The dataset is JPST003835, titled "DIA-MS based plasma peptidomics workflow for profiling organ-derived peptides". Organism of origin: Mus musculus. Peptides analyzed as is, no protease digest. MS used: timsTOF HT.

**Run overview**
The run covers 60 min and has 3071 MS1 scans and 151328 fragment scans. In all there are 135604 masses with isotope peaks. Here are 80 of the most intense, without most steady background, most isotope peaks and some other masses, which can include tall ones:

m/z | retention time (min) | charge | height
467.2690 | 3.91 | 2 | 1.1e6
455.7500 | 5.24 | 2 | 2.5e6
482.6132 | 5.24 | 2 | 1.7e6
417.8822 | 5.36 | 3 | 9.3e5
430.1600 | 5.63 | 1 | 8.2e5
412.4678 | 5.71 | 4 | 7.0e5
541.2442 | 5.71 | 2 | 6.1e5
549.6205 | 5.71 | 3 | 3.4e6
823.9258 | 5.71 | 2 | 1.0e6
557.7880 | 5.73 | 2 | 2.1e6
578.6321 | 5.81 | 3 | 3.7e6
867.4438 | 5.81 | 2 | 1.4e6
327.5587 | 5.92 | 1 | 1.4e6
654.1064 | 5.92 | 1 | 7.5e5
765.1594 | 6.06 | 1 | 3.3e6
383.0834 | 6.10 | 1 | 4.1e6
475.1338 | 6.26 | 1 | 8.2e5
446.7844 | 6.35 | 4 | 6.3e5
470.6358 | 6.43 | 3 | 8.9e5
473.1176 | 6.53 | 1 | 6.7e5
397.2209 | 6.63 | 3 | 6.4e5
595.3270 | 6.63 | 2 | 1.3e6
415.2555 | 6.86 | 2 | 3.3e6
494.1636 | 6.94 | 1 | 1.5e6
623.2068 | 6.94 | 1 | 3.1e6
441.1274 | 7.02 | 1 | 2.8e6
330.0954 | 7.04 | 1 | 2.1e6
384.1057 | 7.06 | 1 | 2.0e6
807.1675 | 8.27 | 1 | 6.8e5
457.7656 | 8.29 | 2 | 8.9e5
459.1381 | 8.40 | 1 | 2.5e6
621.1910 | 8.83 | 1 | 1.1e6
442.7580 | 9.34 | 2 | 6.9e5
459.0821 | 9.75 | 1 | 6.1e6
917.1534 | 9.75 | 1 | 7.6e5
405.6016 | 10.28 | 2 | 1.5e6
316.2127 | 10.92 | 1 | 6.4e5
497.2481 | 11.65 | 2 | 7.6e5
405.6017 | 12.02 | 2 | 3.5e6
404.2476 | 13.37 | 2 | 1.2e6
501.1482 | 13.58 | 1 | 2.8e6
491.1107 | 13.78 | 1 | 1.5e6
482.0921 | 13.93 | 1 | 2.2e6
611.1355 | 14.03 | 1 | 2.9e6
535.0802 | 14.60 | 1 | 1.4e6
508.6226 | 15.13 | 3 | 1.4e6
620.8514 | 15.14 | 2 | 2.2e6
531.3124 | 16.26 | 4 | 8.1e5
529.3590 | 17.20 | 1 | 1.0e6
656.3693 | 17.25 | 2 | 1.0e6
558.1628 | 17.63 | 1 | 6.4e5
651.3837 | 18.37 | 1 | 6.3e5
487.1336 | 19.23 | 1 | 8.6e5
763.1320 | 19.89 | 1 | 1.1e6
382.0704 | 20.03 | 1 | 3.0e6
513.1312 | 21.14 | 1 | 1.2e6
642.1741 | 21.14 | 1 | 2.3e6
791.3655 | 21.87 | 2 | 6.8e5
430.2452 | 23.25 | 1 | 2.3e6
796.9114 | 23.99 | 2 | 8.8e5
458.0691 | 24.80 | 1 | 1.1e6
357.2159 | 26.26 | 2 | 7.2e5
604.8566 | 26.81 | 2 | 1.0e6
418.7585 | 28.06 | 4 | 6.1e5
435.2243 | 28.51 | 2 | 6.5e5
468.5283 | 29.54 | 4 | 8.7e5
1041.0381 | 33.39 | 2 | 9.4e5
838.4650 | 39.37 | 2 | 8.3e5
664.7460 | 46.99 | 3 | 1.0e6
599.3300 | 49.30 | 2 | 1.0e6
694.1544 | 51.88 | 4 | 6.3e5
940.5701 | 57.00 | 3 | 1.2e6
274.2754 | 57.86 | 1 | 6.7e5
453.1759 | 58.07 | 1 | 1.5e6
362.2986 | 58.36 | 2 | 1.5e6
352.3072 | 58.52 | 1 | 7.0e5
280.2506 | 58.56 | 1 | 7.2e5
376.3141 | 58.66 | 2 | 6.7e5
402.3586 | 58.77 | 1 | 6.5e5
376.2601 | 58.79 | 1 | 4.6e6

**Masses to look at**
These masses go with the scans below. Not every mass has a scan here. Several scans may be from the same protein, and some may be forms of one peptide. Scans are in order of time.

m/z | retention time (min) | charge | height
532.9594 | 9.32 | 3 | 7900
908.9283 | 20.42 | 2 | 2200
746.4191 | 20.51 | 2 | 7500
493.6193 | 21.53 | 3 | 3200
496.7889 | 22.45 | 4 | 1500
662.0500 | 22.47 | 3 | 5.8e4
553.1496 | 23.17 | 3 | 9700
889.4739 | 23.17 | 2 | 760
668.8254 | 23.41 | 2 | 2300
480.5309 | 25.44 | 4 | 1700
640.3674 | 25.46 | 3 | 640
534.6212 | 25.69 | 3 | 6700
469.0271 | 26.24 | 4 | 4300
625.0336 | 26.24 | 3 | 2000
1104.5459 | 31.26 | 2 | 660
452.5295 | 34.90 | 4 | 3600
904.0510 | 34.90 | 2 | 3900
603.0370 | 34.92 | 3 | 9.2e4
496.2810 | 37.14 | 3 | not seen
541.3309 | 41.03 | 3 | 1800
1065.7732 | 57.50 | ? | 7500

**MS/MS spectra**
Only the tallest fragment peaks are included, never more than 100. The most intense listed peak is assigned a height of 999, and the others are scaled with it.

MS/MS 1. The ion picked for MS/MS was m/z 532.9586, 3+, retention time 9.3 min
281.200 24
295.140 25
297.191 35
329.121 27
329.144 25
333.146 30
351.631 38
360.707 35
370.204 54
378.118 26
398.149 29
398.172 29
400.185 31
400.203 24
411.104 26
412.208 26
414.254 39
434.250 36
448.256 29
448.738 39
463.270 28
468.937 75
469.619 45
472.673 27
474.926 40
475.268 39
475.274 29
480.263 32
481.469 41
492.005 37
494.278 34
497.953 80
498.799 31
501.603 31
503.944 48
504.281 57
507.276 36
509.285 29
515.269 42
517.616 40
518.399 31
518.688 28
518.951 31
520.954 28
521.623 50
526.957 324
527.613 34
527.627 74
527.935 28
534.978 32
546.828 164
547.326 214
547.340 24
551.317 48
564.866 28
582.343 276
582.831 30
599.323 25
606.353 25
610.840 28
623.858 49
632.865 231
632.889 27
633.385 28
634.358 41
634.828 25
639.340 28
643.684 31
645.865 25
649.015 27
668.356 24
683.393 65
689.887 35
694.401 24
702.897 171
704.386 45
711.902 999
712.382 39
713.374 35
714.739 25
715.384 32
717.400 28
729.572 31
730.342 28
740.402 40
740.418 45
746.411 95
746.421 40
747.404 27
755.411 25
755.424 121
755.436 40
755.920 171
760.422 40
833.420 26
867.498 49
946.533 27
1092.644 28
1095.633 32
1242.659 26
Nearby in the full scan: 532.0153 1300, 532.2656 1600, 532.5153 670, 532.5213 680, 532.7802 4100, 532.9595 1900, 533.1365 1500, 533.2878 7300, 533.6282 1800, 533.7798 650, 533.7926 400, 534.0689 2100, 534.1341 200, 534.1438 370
Call: SSGTTAPKKTSFGSLK
Certainty: very strong
Peak assignments:
711.902 → y14++
526.957 → p-H2O+++
582.343 → y11++
632.865 → y12++
547.326 → y10++ isotope
702.897 → y14-H2O++
546.828 → y10++
746.411 → y15-H2O++
683.393 → y13++
370.204 → y7++
867.498 → y8
623.858 → y12-H2O++
551.317 → y5
515.269 → b11-NH3++
434.250 → y8++
297.191 → int APK
480.263 → b10++
333.146 → b4
1092.644 → y10
755.411 → y15++

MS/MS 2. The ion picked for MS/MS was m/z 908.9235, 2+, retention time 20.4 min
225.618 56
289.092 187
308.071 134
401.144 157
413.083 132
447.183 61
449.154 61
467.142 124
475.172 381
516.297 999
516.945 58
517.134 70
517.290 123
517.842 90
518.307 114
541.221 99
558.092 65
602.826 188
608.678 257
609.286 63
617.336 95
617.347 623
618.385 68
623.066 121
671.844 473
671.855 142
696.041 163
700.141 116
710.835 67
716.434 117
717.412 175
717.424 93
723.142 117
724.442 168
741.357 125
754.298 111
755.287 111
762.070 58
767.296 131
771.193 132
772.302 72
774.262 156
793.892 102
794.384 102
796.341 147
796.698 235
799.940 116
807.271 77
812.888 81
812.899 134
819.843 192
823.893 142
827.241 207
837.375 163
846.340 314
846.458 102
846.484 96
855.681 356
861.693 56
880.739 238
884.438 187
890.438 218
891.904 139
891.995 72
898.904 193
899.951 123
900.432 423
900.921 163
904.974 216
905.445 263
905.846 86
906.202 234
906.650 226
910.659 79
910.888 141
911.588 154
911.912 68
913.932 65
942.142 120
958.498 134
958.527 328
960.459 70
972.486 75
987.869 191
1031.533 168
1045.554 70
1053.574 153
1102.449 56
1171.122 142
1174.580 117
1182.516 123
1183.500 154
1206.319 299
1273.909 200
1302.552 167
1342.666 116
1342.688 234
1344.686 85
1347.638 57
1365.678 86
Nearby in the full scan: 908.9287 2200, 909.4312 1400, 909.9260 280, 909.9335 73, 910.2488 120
Call: SSGNEPAESNQVTPMLR
Certainty: strong
Peak assignments:
516.297 → y4
617.347 → y5
671.844 → y12++
900.432 → p-NH3++
475.172 → b5
958.527 → y8
1342.688 → y12
1183.500 → b12-NH3
1182.516 → b12-H2O
1174.580 → y10
754.298 → b8-H2O
755.287 → b8-NH3
812.888 → y15-H2O++
772.302 → b8
1045.554 → y9
447.183 → a5

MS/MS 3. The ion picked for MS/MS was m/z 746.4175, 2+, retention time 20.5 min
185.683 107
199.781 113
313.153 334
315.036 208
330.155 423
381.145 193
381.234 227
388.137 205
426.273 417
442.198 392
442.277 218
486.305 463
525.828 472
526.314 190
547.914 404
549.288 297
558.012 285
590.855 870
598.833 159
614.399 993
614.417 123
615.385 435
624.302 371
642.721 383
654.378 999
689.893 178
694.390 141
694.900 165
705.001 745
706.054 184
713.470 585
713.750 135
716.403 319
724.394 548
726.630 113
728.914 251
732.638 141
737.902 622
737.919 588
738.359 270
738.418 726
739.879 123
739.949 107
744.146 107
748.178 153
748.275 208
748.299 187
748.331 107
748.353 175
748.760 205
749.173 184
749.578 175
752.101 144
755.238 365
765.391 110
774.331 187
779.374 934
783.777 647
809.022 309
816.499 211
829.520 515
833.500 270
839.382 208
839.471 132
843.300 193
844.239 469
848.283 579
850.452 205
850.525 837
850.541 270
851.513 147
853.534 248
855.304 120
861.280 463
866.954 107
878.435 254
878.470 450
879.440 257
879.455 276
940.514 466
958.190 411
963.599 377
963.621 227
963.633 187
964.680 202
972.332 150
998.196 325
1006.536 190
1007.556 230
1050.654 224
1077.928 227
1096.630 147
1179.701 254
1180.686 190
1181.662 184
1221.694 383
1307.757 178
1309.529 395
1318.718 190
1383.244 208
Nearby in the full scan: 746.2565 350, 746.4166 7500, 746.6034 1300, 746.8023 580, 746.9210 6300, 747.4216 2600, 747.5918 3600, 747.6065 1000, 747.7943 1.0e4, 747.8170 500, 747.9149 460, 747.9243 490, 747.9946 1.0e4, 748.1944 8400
Call: [Acetyl]-AAQESLHVKTPLR
Certainty: very strong
Peak assignments:
654.378 → y11++
614.399 → y5
779.374 → b7
850.525 → y7
737.902 → p-NH3++
713.470 → y6
525.828 → y9++
486.305 → y4
426.273 → int VKTP
442.198 → b4
963.599 → y8
624.302 → b6-H2O
313.153 → b3
833.500 → y7-NH3
879.440 → b8 isotope
878.435 → b8
1179.701 → y10
1050.654 → y9
1006.536 → b9
689.893 → y12++
1307.757 → y11

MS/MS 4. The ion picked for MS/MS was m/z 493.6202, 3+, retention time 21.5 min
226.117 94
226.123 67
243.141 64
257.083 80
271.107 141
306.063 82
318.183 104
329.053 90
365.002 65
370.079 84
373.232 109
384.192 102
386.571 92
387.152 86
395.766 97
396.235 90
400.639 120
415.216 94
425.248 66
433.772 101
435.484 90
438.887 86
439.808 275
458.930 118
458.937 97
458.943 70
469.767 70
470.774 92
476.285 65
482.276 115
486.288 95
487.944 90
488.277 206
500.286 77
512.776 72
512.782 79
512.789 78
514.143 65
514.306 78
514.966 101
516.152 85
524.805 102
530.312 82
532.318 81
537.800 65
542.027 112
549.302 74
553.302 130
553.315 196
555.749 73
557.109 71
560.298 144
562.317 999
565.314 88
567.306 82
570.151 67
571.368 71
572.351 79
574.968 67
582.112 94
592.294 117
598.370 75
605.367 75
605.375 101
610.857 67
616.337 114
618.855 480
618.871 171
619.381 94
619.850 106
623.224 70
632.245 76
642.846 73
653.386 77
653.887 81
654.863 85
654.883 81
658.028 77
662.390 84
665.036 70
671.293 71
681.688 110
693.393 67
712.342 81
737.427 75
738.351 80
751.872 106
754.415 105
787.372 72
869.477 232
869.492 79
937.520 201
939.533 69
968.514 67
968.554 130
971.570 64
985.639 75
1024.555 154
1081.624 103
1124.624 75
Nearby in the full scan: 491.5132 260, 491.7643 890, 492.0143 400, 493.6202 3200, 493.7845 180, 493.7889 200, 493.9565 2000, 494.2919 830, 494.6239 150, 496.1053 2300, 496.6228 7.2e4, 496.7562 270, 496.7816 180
Call: NKIVSGNLRILDH
Certainty: very strong
Peak assignments:
562.317 → y10++
618.855 → y11++
937.520 → y8
553.315 → y10-H2O++
1024.555 → y9
271.107 → y2
318.183 → y5-H2O++
384.192 → y3
226.117 → b2-NH3
487.944 → p-NH3+++
662.390 → b12++
653.887 → b12-NH3++
512.782 → y9++
653.386 → y5
243.141 → b2

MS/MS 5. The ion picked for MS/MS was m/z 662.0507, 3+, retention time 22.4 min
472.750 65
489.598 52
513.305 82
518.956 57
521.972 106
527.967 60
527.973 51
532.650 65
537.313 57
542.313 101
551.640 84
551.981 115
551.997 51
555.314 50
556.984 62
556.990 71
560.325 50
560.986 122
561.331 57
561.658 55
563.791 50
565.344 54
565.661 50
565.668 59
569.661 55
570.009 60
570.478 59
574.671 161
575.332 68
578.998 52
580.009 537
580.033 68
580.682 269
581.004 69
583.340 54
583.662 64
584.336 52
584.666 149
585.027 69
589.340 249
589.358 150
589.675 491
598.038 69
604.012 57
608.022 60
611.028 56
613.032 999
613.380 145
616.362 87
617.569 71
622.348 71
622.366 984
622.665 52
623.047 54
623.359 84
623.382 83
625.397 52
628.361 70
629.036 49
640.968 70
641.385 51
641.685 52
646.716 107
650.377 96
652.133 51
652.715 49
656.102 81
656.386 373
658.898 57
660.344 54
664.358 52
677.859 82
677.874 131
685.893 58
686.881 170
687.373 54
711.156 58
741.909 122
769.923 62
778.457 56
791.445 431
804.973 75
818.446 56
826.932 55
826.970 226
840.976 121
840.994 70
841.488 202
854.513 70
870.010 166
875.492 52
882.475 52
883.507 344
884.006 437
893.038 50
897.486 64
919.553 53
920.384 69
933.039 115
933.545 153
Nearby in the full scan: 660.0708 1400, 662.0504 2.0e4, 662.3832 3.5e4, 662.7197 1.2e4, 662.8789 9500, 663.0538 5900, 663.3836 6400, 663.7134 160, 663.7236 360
Call: ASSGLTRRNPLSNKVALVT
Certainty: strong
Peak assignments:
884.006 → b17++ isotope
791.445 → b15++
656.386 → y12++
883.507 → b17++
826.970 → b16++
870.010 → y16++
933.545 → b18++ isotope
613.380 → y6-NH3
741.909 → b14++
933.039 → b18++
677.859 → b13++
818.446 → b16-NH3++

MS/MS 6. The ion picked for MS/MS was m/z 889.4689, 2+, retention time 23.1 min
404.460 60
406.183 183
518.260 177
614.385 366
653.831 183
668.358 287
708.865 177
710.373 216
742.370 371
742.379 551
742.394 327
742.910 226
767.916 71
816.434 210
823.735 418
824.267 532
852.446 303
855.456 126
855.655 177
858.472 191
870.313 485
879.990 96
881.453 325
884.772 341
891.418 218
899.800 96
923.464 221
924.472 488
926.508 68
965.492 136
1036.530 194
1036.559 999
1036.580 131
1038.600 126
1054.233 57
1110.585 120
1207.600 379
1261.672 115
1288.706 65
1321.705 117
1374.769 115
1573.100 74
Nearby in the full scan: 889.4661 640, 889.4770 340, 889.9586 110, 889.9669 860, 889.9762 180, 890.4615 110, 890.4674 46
Call: SVRNPNPSALPQLQEQ
Certainty: strong
Peak assignments:
1036.559 → b10
1207.600 → y11-NH3
742.370 → y6
852.446 → b8
668.358 → b6
742.910 → b14-H2O++
923.464 → b9
816.434 → b15++
855.456 → y7
1110.585 → y10
1321.705 → y12
1261.672 → b12
1374.769 → b13
926.508 → y8

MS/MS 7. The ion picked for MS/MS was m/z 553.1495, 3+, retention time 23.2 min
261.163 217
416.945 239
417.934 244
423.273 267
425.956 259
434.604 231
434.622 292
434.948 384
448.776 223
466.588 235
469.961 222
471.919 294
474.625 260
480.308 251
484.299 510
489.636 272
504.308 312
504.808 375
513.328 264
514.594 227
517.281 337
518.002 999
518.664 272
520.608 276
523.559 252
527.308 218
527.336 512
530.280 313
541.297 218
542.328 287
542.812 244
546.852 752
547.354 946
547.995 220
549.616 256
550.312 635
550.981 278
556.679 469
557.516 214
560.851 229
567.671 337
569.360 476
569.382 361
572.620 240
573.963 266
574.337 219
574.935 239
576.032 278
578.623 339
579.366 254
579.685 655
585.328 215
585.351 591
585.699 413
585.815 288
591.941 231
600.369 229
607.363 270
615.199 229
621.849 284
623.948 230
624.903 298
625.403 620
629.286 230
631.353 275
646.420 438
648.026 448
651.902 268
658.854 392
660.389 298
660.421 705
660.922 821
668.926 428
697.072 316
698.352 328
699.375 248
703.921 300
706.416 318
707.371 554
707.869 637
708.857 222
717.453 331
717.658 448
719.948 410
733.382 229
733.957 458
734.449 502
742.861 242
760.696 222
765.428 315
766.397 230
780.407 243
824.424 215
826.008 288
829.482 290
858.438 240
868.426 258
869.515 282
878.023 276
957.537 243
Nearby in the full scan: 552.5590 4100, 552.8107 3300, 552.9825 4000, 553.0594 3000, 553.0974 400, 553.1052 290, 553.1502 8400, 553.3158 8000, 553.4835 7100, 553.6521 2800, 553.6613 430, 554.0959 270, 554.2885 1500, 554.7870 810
Call: no peptide assigned

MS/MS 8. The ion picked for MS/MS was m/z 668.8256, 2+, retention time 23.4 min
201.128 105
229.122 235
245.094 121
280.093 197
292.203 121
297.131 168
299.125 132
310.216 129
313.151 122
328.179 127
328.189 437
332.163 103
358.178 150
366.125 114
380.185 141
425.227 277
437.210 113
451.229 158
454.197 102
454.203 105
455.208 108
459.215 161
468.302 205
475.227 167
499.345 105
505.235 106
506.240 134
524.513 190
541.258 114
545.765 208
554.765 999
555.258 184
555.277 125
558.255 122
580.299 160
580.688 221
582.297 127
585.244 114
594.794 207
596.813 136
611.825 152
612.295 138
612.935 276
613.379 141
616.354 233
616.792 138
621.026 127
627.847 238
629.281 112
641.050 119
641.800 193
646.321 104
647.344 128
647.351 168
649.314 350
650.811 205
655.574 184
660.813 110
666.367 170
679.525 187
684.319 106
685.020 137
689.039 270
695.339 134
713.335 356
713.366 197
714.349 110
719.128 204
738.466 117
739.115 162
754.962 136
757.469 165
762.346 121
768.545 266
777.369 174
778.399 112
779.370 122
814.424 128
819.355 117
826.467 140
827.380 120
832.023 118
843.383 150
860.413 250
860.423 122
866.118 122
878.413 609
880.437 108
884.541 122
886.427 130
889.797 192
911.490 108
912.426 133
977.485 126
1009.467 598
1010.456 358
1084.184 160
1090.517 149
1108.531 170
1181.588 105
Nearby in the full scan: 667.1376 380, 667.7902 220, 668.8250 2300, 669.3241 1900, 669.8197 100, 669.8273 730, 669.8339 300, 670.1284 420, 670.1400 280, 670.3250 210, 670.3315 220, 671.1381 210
Call: DIVMTQSHKFM
Certainty: very strong
Peak assignments:
554.765 → y9++
878.413 → y7
1009.467 → y8
328.189 → b3
649.314 → y5
425.227 → y3
860.413 → y7-H2O
229.122 → b2
545.765 → y9-H2O++
777.369 → y6
1108.531 → y9
297.131 → y2
1090.517 → y9-H2O
380.185 → y6-H2O++
912.426 → b8
505.235 → y8++
454.203 → int TQSH
332.163 → int VMT

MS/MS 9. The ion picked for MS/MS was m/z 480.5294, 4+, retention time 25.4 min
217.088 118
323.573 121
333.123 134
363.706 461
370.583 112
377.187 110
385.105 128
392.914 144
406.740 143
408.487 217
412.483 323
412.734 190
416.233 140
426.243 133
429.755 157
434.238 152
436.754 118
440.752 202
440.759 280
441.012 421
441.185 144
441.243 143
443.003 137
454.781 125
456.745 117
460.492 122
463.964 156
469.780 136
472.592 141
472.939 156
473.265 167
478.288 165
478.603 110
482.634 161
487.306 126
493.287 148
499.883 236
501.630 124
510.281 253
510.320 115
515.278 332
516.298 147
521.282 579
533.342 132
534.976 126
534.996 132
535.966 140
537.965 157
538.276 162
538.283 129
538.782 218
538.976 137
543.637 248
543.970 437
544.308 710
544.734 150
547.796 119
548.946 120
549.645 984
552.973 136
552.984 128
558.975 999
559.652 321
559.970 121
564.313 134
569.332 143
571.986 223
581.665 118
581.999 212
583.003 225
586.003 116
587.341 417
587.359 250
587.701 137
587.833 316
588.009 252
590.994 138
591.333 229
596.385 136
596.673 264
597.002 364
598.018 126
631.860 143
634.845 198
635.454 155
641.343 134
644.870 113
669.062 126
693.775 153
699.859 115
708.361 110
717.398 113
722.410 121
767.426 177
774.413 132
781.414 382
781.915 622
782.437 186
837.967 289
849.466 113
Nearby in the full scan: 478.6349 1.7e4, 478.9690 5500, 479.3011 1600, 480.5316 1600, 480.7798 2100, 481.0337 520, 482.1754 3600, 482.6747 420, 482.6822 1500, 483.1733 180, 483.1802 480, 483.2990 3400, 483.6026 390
Call: GALRRGDWYKTKEILL
Certainty: strong
Peak assignments:
558.975 → b14+++
781.915 → b13++ isotope
521.282 → b13+++
363.706 → b7++
781.414 → b13++
597.002 → b15+++ isotope
837.967 → b14++
596.673 → b15+++
538.782 → b9++ isotope
538.276 → b9++
487.306 → y4
456.745 → b8++

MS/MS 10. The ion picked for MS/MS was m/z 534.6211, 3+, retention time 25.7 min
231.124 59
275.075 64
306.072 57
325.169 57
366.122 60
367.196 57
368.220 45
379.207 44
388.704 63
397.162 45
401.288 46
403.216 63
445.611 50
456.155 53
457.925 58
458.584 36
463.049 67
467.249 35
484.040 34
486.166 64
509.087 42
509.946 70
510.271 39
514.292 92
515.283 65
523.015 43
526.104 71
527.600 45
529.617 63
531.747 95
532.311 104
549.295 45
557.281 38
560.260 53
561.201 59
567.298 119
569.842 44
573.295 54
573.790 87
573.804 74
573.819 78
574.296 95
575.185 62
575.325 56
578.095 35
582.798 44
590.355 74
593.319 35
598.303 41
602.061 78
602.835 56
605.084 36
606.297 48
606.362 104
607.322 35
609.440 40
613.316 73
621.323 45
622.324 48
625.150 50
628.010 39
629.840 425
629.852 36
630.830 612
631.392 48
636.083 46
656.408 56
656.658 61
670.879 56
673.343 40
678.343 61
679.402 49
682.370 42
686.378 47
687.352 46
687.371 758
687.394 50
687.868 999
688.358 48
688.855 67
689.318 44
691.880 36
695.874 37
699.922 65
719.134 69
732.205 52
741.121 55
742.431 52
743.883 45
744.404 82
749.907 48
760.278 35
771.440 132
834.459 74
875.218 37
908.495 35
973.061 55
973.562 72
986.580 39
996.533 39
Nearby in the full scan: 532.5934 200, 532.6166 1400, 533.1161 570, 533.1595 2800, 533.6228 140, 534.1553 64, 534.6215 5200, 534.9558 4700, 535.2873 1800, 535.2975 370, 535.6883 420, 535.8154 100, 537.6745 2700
Call: DLLGAHSHSARVELP
Certainty: very strong
Peak assignments:
687.868 → y13++ isotope
687.371 → y13++
630.830 → y12++
771.440 → y7
678.343 → b13-H2O++
573.295 → b11++
687.352 → b13++
379.207 → int LGAH
458.584 → y13+++
593.319 → y11-H2O++
607.322 → b6
908.495 → y8

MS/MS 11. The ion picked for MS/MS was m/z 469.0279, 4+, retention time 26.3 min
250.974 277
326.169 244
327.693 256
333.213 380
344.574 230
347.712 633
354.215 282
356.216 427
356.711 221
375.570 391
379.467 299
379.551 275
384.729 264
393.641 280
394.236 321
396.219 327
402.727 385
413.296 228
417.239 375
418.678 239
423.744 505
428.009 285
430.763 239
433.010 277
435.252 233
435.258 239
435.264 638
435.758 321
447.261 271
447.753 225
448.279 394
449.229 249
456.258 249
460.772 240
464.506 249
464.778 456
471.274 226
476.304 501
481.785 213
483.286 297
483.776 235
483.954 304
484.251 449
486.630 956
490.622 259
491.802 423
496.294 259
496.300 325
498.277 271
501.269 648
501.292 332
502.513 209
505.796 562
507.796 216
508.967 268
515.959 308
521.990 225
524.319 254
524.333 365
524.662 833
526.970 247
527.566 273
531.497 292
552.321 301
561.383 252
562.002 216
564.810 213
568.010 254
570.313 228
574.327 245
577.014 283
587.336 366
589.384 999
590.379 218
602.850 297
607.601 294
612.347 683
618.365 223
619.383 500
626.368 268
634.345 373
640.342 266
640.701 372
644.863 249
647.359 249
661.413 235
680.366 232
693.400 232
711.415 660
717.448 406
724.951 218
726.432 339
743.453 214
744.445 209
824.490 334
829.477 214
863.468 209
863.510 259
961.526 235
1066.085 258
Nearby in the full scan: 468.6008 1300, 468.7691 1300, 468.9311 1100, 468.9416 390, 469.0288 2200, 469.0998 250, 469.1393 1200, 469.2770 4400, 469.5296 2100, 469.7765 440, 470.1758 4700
Call: ERPTKVWLPKLHLQQ
Certainty: strong
Peak assignments:
612.347 → b5
711.415 → b6
505.796 → b8++
423.744 → y7-NH3++
484.251 → b4
356.216 → b6++
863.510 → y7
456.258 → a4
693.400 → b6-H2O
618.365 → b10++

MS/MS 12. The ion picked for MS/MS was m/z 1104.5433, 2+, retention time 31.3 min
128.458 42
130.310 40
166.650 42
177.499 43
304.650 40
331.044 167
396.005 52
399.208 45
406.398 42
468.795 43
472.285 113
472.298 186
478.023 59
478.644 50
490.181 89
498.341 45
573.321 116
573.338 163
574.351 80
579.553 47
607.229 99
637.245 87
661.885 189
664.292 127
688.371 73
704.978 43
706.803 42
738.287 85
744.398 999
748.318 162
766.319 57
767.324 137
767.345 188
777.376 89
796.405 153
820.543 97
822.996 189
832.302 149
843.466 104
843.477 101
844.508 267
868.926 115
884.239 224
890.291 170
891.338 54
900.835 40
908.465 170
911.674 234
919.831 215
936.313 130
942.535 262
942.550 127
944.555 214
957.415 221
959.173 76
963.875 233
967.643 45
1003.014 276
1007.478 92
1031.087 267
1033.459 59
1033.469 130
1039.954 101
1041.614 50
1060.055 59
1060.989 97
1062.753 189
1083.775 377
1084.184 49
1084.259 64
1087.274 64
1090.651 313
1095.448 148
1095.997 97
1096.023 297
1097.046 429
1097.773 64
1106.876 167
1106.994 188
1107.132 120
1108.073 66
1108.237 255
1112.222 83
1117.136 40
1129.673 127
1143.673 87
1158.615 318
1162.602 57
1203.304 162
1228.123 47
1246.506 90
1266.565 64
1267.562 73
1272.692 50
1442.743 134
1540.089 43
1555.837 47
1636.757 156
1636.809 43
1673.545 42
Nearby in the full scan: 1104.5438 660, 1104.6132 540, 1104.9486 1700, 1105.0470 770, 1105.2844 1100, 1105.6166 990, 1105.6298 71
Call: SEDASYINGETVVVGGGTPSRL
Certainty: strong
Peak assignments:
744.398 → y8
1096.023 → p-NH3++
942.535 → y10
573.338 → y5
748.318 → b7-H2O
1442.743 → y15
472.285 → y4
843.466 → y9
490.181 → b5
1267.562 → b12 isotope
1266.565 → b12
766.319 → b7
1041.614 → y11
1555.837 → y16

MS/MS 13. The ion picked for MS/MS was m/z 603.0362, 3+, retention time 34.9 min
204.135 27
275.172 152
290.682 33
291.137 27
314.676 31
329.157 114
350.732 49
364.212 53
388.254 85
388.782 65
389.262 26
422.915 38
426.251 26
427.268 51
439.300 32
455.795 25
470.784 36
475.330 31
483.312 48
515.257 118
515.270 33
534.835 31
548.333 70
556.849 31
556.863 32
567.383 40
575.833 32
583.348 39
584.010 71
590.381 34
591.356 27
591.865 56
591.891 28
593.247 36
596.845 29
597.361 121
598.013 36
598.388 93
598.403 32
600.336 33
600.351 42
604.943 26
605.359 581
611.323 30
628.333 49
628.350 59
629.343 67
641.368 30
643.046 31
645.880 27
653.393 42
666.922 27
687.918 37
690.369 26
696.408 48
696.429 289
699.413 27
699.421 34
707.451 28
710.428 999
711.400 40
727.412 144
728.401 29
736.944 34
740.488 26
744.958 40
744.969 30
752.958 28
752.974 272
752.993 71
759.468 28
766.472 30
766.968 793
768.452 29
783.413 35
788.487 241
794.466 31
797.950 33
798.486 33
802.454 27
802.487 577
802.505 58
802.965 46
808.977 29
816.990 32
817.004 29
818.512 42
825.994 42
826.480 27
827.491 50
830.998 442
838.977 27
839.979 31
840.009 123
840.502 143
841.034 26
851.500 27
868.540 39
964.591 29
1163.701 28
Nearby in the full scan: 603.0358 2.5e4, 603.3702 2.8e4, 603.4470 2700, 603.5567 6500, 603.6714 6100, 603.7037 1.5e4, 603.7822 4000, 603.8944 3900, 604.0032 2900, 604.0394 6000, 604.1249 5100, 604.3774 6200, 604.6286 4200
Call: RGDSVIVVLRNPLIAGK
Certainty: very strong
Peak assignments:
710.428 → b13++
766.968 → b14++
605.359 → b11++
802.487 → b15++
830.998 → b16++
788.487 → y15-H2O++
275.172 → y3
727.412 → b7
597.361 → p-NH3+++
515.257 → b5
329.157 → b3
598.388 → y6
388.254 → y4
548.333 → b10++
364.212 → b7++
628.333 → b6
600.351 → a6
825.994 → y16++
868.540 → y8
590.381 → y11++
798.486 → a8
816.990 → y16-H2O++
314.676 → b6++
611.323 → b6-NH3
964.591 → y9-NH3
596.845 → b11-NH3++
851.500 → y8-NH3
699.413 → a7
826.480 → b8
204.135 → y2

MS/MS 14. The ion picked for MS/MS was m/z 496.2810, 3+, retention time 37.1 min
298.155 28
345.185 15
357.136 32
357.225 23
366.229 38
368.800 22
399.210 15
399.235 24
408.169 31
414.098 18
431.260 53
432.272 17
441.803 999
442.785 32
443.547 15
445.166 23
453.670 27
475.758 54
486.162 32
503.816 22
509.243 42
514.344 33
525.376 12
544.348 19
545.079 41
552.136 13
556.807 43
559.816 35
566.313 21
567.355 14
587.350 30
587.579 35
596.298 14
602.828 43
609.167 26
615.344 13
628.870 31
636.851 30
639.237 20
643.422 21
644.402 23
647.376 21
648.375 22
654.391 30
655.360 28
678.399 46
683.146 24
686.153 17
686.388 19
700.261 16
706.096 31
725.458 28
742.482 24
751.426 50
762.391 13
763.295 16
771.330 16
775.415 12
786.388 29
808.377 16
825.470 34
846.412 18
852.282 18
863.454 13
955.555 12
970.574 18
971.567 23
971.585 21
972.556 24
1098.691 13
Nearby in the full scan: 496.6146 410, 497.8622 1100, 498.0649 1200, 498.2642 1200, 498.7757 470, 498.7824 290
Call: MAWKPMVVINGLK
Certainty: strong
Peak assignments:
431.260 → y4
678.399 → y12++
725.458 → y7-NH3
742.482 → y7
643.422 → y6
971.585 → y9 isotope
544.348 → y5
970.574 → y9
596.298 → b5-H2O
1098.691 → y10

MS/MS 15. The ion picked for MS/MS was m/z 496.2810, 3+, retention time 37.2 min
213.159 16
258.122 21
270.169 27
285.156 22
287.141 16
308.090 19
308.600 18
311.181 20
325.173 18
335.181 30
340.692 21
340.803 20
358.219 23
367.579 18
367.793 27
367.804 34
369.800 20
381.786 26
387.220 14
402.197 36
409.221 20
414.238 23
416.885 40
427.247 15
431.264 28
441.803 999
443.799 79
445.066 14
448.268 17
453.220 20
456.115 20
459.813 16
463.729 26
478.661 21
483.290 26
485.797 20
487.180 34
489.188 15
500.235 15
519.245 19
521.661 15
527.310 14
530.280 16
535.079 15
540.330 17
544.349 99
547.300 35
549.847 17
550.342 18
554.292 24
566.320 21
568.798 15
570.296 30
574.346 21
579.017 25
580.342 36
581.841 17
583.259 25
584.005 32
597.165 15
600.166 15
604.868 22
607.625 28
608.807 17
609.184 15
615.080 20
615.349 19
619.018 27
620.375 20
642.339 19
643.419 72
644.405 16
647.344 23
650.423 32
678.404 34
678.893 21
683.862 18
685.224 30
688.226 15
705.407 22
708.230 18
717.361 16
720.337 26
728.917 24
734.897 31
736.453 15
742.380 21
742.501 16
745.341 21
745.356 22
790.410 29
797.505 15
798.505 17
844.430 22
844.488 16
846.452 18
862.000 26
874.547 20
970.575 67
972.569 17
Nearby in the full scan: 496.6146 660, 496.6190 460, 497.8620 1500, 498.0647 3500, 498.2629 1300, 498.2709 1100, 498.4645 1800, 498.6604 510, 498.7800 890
Same precursor as scan 14 and at about the same time. The peaks in common include that scan's y4, y5, y6, y9 and y12++.
Call: MAWKPMVVINGLK
Certainty: strong
Peak assignments:
544.349 → y5
643.419 → y6
970.575 → y9
678.404 → y12++
431.264 → y4
463.729 → b8-NH3++
414.238 → y4-NH3
844.430 → b7
745.356 → b6
485.797 → y9++
549.847 → y10++
717.361 → a6
742.501 → y7
500.235 → b4-NH3

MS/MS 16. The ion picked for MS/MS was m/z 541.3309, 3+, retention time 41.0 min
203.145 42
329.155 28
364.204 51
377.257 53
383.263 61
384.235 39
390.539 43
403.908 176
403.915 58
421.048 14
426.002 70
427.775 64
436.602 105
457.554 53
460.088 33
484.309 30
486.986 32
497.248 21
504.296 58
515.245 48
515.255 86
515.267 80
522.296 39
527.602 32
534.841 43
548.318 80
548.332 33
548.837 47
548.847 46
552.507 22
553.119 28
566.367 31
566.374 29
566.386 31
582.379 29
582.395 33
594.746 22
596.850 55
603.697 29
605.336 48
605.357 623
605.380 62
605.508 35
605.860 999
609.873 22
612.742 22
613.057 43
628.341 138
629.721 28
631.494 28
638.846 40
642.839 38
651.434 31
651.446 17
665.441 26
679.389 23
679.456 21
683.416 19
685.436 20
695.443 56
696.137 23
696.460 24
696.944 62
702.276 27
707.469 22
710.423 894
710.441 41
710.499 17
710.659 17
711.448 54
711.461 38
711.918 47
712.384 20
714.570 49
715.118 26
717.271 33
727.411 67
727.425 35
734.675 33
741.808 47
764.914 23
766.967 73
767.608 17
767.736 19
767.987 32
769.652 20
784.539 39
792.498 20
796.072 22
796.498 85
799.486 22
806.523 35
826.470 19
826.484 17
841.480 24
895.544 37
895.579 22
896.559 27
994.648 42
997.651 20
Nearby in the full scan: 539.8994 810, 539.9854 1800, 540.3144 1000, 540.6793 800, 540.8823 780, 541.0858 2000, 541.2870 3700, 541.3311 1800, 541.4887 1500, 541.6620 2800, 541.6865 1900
Compared with scan 13, this peptide measures about 185.12 Da lighter. Recurring here: that scan's b6, b7, b7++, b8, b10++, b11++, b13++ and b14++. Shifted by that mass: scan 13's y8 to 683.416 (y6 here).
Call: RGDSVIVVLRNPLIA
Certainty: very strong
Peak assignments:
710.423 → b13++
605.357 → b11++
628.341 → b6
515.255 → b5
796.498 → y7
766.967 → b14++
727.411 → b7
596.850 → b11-NH3++
364.204 → b7++
994.648 → y9
384.235 → int LRN
548.332 → b10++
329.155 → b3
895.579 → y8
497.248 → b5-H2O
683.416 → y6
826.484 → b8

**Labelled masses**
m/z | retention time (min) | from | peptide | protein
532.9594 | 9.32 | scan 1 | SSGTTAPKKTSFGSLK | Ndufv1
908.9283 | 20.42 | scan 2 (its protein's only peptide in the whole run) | SSGNEPAESNQVTPMLR | Ndufaf7 (rests on one peptide)
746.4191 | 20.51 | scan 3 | [Acetyl]-AAQESLHVKTPLR | Sds
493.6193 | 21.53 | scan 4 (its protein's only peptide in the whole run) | NKIVSGNLRILDH | Ugp2 (rests on one peptide)
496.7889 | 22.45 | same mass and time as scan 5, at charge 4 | ASSGLTRRNPLSNKVALVT | Dhrs4
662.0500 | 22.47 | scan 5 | ASSGLTRRNPLSNKVALVT | Dhrs4
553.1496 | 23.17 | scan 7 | unassigned | -
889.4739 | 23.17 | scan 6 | SVRNPNPSALPQLQEQ | Serpinf2
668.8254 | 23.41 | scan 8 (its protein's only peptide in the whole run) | DIVMTQSHKFM | Igkv6-17 (rests on one peptide)
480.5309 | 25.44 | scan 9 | GALRRGDWYKTKEILL | Ndufv1
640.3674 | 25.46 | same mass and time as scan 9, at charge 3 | GALRRGDWYKTKEILL | Ndufv1
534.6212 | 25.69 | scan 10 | DLLGAHSHSARVELP | Urad
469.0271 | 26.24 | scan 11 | ERPTKVWLPKLHLQQ | Serpinf2
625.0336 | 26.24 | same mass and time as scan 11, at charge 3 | ERPTKVWLPKLHLQQ | Serpinf2
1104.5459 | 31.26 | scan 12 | SEDASYINGETVVVGGGTPSRL | Dhrs4
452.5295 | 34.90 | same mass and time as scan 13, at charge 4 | RGDSVIVVLRNPLIAGK | Snrpd2
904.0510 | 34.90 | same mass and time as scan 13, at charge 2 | RGDSVIVVLRNPLIAGK | Snrpd2
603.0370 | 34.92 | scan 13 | RGDSVIVVLRNPLIAGK | Snrpd2
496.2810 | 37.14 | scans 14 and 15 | MAWKPMVVINGLK | Cyp2d9
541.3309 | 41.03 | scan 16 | RGDSVIVVLRNPLIA | Snrpd2
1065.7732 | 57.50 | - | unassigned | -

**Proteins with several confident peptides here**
- Scans 1 and 9: 2 peptides of NADH dehydrogenase [ubiquinone] flavoprotein 1, mitochondrial (Ndufv1, Q91YT0). These scans cover residues 21-36 and 55-70 of its 464 residues.
- Scans 5 and 12: 2 peptides of Dehydrogenase/reductase SDR family member 4 (Dhrs4, Q99LB2). These scans cover residues 21-39 and 258-279 of its 279 residues.
- Scans 6 and 11: 2 peptides of Alpha-2-antiplasmin (Serpinf2, Q61247). These scans cover residues 329-343 and 432-447 of its 491 residues.
- Scans 13 and 16: 2 peptides of Small nuclear ribonucleoprotein Sm D2 (Snrpd2, P62317). These scans cover residues 102-118 of its 118 residues.